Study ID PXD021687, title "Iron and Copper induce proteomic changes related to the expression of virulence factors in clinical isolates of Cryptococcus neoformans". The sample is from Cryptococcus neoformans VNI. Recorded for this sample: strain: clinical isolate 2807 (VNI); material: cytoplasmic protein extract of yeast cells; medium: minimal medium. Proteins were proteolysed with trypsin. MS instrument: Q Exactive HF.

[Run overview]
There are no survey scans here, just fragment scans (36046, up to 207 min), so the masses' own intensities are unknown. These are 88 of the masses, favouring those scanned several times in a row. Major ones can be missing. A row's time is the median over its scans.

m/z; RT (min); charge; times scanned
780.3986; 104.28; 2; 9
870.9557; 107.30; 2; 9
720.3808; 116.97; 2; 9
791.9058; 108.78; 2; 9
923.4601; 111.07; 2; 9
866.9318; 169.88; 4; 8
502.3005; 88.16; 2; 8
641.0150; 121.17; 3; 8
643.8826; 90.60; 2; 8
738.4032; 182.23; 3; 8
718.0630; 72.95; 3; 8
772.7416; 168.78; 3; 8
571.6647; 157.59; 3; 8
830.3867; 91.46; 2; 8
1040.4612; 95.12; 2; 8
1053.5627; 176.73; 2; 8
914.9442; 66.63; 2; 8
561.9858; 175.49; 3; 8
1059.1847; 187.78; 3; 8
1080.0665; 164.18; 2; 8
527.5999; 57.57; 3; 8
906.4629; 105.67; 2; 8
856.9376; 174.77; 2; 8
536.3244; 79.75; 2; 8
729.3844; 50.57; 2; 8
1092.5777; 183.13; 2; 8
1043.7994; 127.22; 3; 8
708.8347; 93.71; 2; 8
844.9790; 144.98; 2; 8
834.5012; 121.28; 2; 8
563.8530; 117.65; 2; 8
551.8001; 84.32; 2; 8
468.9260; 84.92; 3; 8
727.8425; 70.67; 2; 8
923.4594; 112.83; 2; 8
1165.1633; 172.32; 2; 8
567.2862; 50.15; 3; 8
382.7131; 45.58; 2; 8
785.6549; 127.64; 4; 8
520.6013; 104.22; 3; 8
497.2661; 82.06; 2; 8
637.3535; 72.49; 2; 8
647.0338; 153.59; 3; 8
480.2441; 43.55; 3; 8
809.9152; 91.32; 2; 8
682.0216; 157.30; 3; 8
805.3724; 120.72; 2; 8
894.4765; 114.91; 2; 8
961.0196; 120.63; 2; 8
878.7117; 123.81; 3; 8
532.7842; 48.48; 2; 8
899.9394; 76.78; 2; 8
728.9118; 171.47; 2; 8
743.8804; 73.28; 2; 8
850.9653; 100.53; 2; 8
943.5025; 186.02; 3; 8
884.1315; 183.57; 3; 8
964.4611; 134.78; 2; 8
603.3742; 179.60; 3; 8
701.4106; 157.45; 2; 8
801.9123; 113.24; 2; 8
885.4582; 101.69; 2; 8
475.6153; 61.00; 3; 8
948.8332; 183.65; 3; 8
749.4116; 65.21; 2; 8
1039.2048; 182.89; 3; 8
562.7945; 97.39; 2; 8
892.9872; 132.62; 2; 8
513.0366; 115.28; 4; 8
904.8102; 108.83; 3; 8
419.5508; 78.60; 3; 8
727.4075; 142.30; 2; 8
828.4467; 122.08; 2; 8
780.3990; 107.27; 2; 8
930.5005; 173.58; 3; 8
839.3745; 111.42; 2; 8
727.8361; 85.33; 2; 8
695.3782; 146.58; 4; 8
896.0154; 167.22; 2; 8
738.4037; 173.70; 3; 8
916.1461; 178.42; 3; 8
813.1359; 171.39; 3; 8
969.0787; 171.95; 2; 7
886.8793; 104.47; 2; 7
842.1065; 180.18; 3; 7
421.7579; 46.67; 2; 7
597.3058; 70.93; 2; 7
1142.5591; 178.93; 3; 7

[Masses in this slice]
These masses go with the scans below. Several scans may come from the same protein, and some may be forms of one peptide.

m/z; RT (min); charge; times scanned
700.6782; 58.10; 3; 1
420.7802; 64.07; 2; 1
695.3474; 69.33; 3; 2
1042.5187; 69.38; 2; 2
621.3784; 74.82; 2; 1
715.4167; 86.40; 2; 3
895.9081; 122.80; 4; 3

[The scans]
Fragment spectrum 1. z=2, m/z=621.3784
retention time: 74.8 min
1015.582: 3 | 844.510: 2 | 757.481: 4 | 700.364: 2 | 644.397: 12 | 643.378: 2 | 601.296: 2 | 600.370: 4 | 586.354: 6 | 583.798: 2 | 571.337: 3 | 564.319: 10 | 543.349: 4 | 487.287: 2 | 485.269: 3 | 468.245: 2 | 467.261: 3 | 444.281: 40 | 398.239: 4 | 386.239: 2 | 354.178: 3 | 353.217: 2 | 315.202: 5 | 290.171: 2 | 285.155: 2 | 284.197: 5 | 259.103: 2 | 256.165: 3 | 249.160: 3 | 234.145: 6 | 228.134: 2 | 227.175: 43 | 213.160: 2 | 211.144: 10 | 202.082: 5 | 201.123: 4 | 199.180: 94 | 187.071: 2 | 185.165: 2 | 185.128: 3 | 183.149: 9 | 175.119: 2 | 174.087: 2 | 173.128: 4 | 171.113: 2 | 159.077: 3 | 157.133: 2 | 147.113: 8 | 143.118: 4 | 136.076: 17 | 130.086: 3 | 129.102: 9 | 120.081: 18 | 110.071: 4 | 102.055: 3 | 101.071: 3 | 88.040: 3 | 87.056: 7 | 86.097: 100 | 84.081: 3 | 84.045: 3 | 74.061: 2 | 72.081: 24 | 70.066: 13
Marked peaks:
147.11 → y(1) +K
234.15 → y(2) +S
444.28 → y(4) +PI
543.35 → y(5) +V
644.40 → y(6) +T
757.48 → y(7) +I
844.51 → y(8) +S
1015.58 → y(10) +GN
227.18 → b(2) +LI
284.20 → b(3) +G
398.24 → b(4) +N
485.27 → b(5) +S
129.10 → y(1)-18
130.09 → y(1)-17
467.26 → b(5)-18
468.25 → b(5)-17
199.18 → a(2)
143.12 → internal IG-28
171.11 → internal IG
173.13 → internal SI-28
174.09 → internal NS-28
183.15 → internal PI-28
201.12 → internal SI
202.08 → internal NS
211.14 → internal PI
259.10 → internal GNS
285.16 → internal IGN
70.07 → immonium P
72.08 → immonium V
74.06 → immonium T
84.08 → immonium K-17
86.10 → immonium L/I
87.06 → immonium N
Potential peptides: {"LIGNSITVPISK": "99%"}

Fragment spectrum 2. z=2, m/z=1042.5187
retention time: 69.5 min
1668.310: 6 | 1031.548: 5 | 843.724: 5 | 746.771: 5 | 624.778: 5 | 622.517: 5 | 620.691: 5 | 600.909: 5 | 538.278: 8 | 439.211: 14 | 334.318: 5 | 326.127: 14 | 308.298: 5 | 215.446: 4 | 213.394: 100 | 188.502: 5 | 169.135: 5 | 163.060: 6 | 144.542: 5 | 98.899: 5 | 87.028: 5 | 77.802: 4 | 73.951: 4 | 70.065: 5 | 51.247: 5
Marked peaks:
326.13 → b(3) +GMH
439.21 → b(4) +L
538.28 → b(5) +V
Potential peptides: {"GMHLVTNEVIQQC[+57.0215]QEGLK": "60%"}

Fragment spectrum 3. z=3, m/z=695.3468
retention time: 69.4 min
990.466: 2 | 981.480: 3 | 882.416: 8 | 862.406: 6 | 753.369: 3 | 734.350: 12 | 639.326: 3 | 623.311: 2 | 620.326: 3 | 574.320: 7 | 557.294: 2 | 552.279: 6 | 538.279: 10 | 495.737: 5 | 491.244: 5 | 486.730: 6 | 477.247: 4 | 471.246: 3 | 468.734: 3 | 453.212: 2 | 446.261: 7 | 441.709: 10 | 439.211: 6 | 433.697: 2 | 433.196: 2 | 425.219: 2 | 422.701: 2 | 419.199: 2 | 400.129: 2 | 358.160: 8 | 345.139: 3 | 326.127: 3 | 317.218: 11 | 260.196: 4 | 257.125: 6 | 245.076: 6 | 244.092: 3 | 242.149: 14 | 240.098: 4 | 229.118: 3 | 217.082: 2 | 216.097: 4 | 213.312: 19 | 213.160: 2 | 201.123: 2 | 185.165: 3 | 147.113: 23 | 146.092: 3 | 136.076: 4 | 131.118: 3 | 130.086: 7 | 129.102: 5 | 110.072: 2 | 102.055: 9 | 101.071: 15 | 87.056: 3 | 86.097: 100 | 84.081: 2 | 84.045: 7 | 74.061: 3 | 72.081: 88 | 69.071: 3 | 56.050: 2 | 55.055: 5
Marked peaks:
147.11 → y(1) +K
74.06 → y(1)(2+)
260.20 → y(2) +L
317.22 → y(3) +G
446.26 → y(4) +E
574.32 → y(5) +Q
734.35 → y(6) +C[+57.0215]
862.41 → y(7) +Q
990.47 → y(8) +Q
495.74 → y(8)(2+)
552.28 → y(9)(2+) +I
326.13 → b(3) +GMH
439.21 → b(4) +L
538.28 → b(5) +V
639.33 → b(6) +T
753.37 → b(7) +N
882.42 → b(8) +E
441.71 → b(8)(2+)
981.48 → b(9) +V
491.24 → b(9)(2+)
129.10 → y(1)-18
130.09 → y(1)-17
557.29 → y(5)-17
422.70 → y(7)-18(2+)
486.73 → y(8)-18(2+)
433.20 → b(8)-17(2+)
185.17 → internal LV-28
201.12 → internal VT
213.16 → internal LV
216.10 → internal TN
229.12 → internal EV
242.15 → internal IQ
244.09 → internal NE
257.13 → internal QQ
345.14 → internal TNE
72.08 → immonium V
84.05 → immonium E-18
84.08 → immonium K-17
86.10 → immonium L/I
87.06 → immonium N
101.07 → immonium Q
102.06 → immonium E
110.07 → immonium H
433.70 → b(8)-17(2+) M+1
Potential peptides: {"GMHLVTNEVIQQC[+57.0215]QEGLK": "99%"}

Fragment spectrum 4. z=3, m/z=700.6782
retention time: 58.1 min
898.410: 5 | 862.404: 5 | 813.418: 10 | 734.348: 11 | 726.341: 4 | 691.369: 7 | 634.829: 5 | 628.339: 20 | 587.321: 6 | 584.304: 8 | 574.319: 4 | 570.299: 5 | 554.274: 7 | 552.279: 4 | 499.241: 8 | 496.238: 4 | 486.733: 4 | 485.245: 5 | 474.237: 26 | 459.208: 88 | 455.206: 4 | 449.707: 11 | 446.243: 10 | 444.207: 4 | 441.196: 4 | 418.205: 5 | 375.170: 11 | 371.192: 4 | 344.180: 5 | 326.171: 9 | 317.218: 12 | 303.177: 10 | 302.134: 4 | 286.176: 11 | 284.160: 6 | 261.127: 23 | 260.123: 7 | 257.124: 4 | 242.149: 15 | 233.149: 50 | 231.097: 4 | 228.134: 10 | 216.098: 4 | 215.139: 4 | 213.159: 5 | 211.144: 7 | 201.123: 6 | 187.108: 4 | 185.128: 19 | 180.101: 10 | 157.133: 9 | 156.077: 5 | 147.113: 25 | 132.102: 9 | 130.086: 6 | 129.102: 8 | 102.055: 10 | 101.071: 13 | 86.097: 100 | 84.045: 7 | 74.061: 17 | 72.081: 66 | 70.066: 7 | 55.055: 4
Relative to scan 3, this peptide measures about 15.99 Da heavier. Recurring here: scan 3's y(1), y(1)(2+), y(3), y(5), y(6), y(7) and y(9)(2+). Moved by the same mass, divided by the ion's charge: scan 3's b(4) to 455.21, b(5) to 554.27, b(8) to 898.41, b(8)(2+) to 449.71, b(9)(2+) to 499.24.
Marked peaks:
147.11 → y(1) +K
74.06 → y(1)(2+)
317.22 → y(3) +GL
574.32 → y(5) +QE
734.35 → y(6) +C[+57.0215]
862.40 → y(7) +Q
552.28 → y(9)(2+) +IQ
455.21 → b(4)
554.27 → b(5) +V
898.41 → b(8) +TNE
449.71 → b(8)(2+)
499.24 → b(9)(2+) +V
129.10 → y(1)-18
130.09 → y(1)-17
486.73 → y(8)-18(2+)
441.20 → b(8)-17(2+)
444.21 → internal VTNE
72.08 → immonium V
84.05 → immonium E-18
86.10 → immonium L/I
101.07 → immonium Q
102.06 → immonium E
Potential peptides: {"GM[+15.9949]HLVTNEVIQQC[+57.0215]QEGLK": "99%"}
Likely also present: IM[+15.9949]NVIGQPIDQR (2+, m/z 700.37): b(2) 261.13, y(2) 303.18, b(3) 375.17, y(3) 418.21, b(4) 474.24, b(5) 587.32, y(5) 628.34, y(7) 813.42

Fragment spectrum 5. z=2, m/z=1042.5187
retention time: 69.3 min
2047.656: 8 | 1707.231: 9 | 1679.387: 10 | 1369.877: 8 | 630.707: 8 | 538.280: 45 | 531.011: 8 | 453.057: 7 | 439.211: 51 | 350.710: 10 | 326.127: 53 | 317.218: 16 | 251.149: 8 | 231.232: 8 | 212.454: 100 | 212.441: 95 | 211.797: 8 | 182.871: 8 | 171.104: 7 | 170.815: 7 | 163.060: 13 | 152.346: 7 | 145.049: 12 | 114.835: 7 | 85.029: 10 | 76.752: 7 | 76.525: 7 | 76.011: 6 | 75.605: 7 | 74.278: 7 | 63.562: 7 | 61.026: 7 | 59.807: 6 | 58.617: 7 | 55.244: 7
Same neutral mass as scan 3, at another charge and at about the same time. The peaks in common include scan 3's b(3), b(4), b(5) and y(3).
Marked peaks:
317.22 → y(3) +GLK
326.13 → b(3) +GMH
439.21 → b(4) +L
538.28 → b(5) +V
Potential peptides: {"GMHLVTNEVIQQC[+57.0215]QEGLK": "60%"}

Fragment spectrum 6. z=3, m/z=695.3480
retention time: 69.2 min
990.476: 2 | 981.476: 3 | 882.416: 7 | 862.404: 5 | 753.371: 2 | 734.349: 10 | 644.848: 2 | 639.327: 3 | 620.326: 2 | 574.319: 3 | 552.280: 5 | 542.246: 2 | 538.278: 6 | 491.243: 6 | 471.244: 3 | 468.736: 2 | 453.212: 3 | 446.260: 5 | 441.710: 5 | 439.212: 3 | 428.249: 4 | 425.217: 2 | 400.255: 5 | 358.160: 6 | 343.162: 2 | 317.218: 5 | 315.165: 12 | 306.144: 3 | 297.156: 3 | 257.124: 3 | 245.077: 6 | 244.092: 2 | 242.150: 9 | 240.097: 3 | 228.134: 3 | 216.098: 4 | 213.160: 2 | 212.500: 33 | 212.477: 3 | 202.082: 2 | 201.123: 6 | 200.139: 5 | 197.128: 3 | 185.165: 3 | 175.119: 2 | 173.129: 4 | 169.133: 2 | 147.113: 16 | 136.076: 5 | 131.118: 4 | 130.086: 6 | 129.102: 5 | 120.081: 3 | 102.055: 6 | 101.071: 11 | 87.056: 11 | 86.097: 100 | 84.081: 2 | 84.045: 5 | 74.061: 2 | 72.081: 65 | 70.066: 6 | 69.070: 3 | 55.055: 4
Same precursor as scan 3 and at about the same time. The peaks in common include scan 3's y(1), y(1)(2+), y(3), y(4), y(5), y(6), y(7) and y(9)(2+).
Marked peaks:
147.11 → y(1) +K
74.06 → y(1)(2+)
317.22 → y(3) +GL
446.26 → y(4) +E
574.32 → y(5) +Q
734.35 → y(6) +C[+57.0215]
862.40 → y(7) +Q
552.28 → y(9)(2+) +IQ
439.21 → b(4)
538.28 → b(5) +V
639.33 → b(6) +T
753.37 → b(7) +N
882.42 → b(8) +E
441.71 → b(8)(2+)
981.48 → b(9) +V
491.24 → b(9)(2+)
129.10 → y(1)-18
130.09 → y(1)-17
428.25 → y(4)-18
173.13 → internal VT-28
185.17 → internal LV-28
201.12 → internal VT
213.16 → internal LV
216.10 → internal TN
242.15 → internal IQ
244.09 → internal NE
257.12 → internal QQ
297.16 → internal VTN-18
315.17 → internal VTN
343.16 → internal NEV
72.08 → immonium V
84.05 → immonium E-18
84.08 → immonium K-17
86.10 → immonium L/I
87.06 → immonium N
101.07 → immonium Q
102.06 → immonium E
Potential peptides: {"GMHLVTNEVIQQC[+57.0215]QEGLK": "99%"}

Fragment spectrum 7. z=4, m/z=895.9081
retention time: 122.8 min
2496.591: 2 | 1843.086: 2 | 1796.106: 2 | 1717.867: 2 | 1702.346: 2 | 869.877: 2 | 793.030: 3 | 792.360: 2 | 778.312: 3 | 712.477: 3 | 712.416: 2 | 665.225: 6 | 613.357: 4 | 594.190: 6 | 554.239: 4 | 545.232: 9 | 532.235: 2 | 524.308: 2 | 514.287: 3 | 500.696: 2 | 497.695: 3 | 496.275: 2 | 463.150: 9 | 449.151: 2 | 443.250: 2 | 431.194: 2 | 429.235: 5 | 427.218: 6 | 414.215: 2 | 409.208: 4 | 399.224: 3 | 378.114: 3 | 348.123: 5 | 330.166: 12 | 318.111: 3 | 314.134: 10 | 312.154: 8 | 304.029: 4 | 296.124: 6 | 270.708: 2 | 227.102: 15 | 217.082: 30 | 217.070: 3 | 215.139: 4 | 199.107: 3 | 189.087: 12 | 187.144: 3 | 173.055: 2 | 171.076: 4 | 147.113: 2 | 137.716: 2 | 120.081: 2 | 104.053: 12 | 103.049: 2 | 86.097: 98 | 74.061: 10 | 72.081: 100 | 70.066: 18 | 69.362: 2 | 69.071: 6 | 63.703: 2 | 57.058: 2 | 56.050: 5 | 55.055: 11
Marked peaks:
147.11 → y(1) +K
74.06 → y(1)(2+)
792.36 → y(21)(3+)
217.08 → b(2) +TD
348.12 → b(3) +M
463.15 → b(4) +D
594.19 → b(5) +M
665.23 → b(6) +A
778.31 → b(7) +L
189.09 → a(2)
187.14 → internal TI-28
199.11 → internal PE-28
215.14 → internal TI
227.10 → internal PE
296.12 → internal PES-18
312.15 → internal LDT-18
314.13 → internal PES
318.11 → internal DMA
330.17 → internal LDT
378.11 → internal MDM
427.22 → internal PESL
429.24 → internal DTIV
431.19 → internal DMAL
443.25 → internal LDTI
449.15 → internal MDMA
554.24 → internal WEHT
70.07 → immonium P
72.08 → immonium V
86.10 → immonium L/I
104.05 → immonium M
Potential peptides: {"TDMDMALDTIVPESLPWEHTDEGPDDSVSHLK": "90%"}

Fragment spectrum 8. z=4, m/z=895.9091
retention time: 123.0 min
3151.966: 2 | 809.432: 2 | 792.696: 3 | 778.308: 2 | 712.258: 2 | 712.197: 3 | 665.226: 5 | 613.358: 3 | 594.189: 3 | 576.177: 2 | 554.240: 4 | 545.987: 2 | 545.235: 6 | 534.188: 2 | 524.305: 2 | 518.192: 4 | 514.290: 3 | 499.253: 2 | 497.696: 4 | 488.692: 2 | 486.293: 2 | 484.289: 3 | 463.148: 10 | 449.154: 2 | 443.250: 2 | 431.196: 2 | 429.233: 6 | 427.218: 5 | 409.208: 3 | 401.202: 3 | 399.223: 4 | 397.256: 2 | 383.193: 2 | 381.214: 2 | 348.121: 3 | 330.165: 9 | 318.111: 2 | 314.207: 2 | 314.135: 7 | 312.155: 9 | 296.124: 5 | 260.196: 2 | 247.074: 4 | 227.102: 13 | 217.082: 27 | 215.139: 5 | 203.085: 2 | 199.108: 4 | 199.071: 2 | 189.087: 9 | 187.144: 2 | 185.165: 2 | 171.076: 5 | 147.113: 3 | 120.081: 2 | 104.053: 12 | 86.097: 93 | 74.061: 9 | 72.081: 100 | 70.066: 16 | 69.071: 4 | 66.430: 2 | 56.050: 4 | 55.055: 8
The same precursor as scan 7 and at about the same time. Recurring here: scan 7's b(2), b(3), b(4), b(5), b(6), b(7), y(1) and y(1)(2+).
Marked peaks:
147.11 → y(1) +K
74.06 → y(1)(2+)
260.20 → y(2) +L
397.26 → y(3) +H
484.29 → y(4) +S
499.25 → y(9)(2+)
217.08 → b(2) +TD
348.12 → b(3) +M
463.15 → b(4) +D
594.19 → b(5) +M
665.23 → b(6) +A
778.31 → b(7) +L
199.07 → b(2)-18
576.18 → b(5)-18
189.09 → a(2)
187.14 → internal TI-28
199.11 → internal PE-28
203.09 → internal MA
215.14 → internal TI
227.10 → internal PE
247.07 → internal DM
296.12 → internal PES-18
312.16 → internal LDT-18
314.14 → internal PES
314.21 → internal TIV
318.11 → internal DMA
330.17 → internal LDT
401.20 → internal ALDT
427.22 → internal PESL
429.23 → internal DTIV
431.20 → internal DMAL
443.25 → internal LDTI
449.15 → internal MDMA
70.07 → immonium P
72.08 → immonium V
86.10 → immonium L/I
104.05 → immonium M
Potential peptides: {"TDMDMALDTIVPESLPWEHTDEGPDDSVSHLK": "90%"}

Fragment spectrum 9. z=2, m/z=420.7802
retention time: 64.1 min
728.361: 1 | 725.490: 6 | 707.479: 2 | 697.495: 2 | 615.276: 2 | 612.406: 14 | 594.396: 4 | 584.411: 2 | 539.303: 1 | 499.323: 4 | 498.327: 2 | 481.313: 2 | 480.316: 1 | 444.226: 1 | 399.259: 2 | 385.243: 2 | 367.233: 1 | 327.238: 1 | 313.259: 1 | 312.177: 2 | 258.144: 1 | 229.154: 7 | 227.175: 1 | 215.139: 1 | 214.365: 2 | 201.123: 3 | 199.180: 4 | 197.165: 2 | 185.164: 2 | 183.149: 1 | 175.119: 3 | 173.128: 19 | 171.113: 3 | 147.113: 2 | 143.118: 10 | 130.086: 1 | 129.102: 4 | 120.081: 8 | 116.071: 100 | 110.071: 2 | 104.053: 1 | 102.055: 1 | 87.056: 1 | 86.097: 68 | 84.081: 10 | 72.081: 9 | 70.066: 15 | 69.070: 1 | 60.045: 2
Marked peaks:
116.07 → y(1) +P
229.15 → y(2) +L
327.24 → b(3) +KVV
499.32 → b(5) +AT
612.41 → b(6) +I
725.49 → b(7) +L
481.31 → b(5)-18
594.40 → b(6)-18
707.48 → b(7)-18
584.41 → a(6)
697.50 → a(7)
143.12 → internal VA-28
171.11 → internal VA
199.18 → internal IL-28
215.14 → internal TI
227.18 → internal IL
385.24 → internal VATI
399.26 → internal ATIL
70.07 → immonium P
72.08 → immonium V
84.08 → immonium K-17
86.10 → immonium L/I
Potential peptides: {"KVVATILP": "95%"}

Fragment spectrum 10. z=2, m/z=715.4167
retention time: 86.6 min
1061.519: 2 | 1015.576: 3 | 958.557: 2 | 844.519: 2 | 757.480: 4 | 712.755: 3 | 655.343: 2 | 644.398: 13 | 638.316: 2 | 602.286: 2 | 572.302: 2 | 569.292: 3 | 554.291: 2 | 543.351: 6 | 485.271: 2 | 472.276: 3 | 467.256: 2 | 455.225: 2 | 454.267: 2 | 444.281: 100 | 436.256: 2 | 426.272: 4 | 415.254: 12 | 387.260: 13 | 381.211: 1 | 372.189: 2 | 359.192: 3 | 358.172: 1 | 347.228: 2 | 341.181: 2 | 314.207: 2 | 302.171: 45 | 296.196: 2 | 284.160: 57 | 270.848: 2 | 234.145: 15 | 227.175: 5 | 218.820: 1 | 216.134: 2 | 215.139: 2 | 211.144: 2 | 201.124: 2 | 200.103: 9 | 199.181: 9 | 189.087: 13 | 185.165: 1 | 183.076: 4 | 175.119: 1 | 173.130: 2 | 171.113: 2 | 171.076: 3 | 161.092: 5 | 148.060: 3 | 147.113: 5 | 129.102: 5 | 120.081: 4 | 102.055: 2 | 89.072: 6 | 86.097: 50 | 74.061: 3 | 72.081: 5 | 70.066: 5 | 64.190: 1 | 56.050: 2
Compared with scan 1, the neutral mass is about 188.08 Da heavier. Recurring here: that scan's y(1), y(2), y(4), y(5), y(6), y(7), y(8) and y(10). Moved by the same mass: scan 1's b(2) to 415.25 (b(4) here), b(3) to 472.28 (b(5) here).
Marked peaks:
147.11 → y(1) +K
234.15 → y(2) +S
347.23 → y(3) +I
444.28 → y(4) +P
543.35 → y(5) +V
644.40 → y(6) +T
757.48 → y(7) +I
844.52 → y(8) +S
958.56 → y(9) +N
1015.58 → y(10) +G
189.09 → b(2) +TS
302.17 → b(3) +L
415.25 → b(4) +I
472.28 → b(5) +G
129.10 → y(1)-18
216.13 → y(2)-18
426.27 → y(4)-18
171.08 → b(2)-18
284.16 → b(3)-18
454.27 → b(5)-18
569.29 → b(6)-17
655.34 → b(7)-18
74.06 → a(1)
161.09 → a(2)
387.26 → a(4)
171.11 → internal IG
173.13 → internal SL-28
199.18 → internal LI-28
201.12 → internal SL
211.14 → internal PI
215.14 → internal IT
227.18 → internal LI
296.20 → internal SLI-18
314.21 → internal SLI
372.19 → internal IGNS
70.07 → immonium P
72.08 → immonium V
86.10 → immonium L/I
Potential peptides: {"TSLIGNSITVPISK": "99%"}

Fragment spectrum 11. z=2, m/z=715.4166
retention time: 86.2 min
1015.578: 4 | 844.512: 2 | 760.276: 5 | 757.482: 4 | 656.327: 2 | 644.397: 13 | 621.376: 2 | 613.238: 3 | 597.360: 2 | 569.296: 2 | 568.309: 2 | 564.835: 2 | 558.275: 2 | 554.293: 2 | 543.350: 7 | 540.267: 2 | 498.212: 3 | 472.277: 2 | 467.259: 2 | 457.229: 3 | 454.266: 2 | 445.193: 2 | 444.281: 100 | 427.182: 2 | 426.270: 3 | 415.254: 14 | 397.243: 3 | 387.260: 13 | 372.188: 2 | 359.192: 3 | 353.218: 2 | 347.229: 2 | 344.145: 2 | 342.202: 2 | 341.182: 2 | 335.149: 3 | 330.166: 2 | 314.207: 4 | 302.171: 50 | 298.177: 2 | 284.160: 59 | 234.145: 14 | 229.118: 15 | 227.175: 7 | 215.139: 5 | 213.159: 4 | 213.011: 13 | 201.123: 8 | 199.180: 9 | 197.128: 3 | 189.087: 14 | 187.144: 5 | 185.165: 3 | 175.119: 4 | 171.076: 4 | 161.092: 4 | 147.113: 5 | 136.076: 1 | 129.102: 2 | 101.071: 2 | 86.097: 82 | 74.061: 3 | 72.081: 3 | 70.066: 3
Same precursor as scan 10 and at about the same time. The peaks in common include that scan's y(2), y(3), y(4), y(5), y(6), y(7), y(8) and y(10).
Marked peaks:
147.11 → y(1) +K
234.15 → y(2) +S
347.23 → y(3) +I
444.28 → y(4) +P
543.35 → y(5) +V
644.40 → y(6) +T
757.48 → y(7) +I
844.51 → y(8) +S
1015.58 → y(10) +GN
564.84 → y(11)(2+) +I
621.38 → y(12)(2+) +L
189.09 → b(2) +TS
302.17 → b(3) +L
415.25 → b(4) +I
472.28 → b(5) +G
129.10 → y(1)-18
426.27 → y(4)-18
171.08 → b(2)-18
284.16 → b(3)-18
397.24 → b(4)-18
454.27 → b(5)-18
568.31 → b(6)-18
569.30 → b(6)-17
656.33 → b(7)-17
74.06 → a(1)
161.09 → a(2)
387.26 → a(4)
187.14 → internal IT-28
197.13 → internal VP
199.18 → internal LI-28
201.12 → internal SL
215.14 → internal IT
227.18 → internal LI
298.18 → internal TVP
314.21 → internal SLI
372.19 → internal IGNS
70.07 → immonium P
72.08 → immonium V
86.10 → immonium L/I
Potential peptides: {"TSLIGNSITVPISK": "99%"}
Likely also present: IDLDTIM[+15.9949]DYC[+57.0215]R (2+, m/z 715.82): y(1) 175.12, b(2) 229.12, y(2) 335.15, b(3) 342.20, b(4) 457.23, y(3) 498.21, b(5) 558.28, y(4) 613.24, y(5) 760.28

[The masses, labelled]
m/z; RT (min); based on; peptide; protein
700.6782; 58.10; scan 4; GM[+15.9949]HLVTNEVIQQC[+57.0215]QEGLK; Secondary thiamine-phosphate synthase enzyme (J9VEQ6)
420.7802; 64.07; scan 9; KVVATILP; Secondary thiamine-phosphate synthase enzyme (J9VEQ6)
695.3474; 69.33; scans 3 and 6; GMHLVTNEVIQQC[+57.0215]QEGLK; Secondary thiamine-phosphate synthase enzyme (J9VEQ6)
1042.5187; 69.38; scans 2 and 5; GMHLVTNEVIQQC[+57.0215]QEGLK (uncertain); Secondary thiamine-phosphate synthase enzyme (J9VEQ6), if the peptide is right
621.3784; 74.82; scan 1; LIGNSITVPISK; Secondary thiamine-phosphate synthase enzyme (J9VEQ6)
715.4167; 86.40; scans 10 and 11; TSLIGNSITVPISK; Secondary thiamine-phosphate synthase enzyme (J9VEQ6)
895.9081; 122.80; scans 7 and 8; TDMDMALDTIVPESLPWEHTDEGPDDSVSHLK; Secondary thiamine-phosphate synthase enzyme (J9VEQ6)

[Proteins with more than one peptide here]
- Scans 1, 3, 4, 6, 7, 8, 9, 10 and 11: 5 peptides of Secondary thiamine-phosphate synthase enzyme (CNAG_00400, J9VEQ6). These scans cover residues 15-32, 62-107 and 138-145 of its 145 residues. Scans 2 and 5 may belong here too.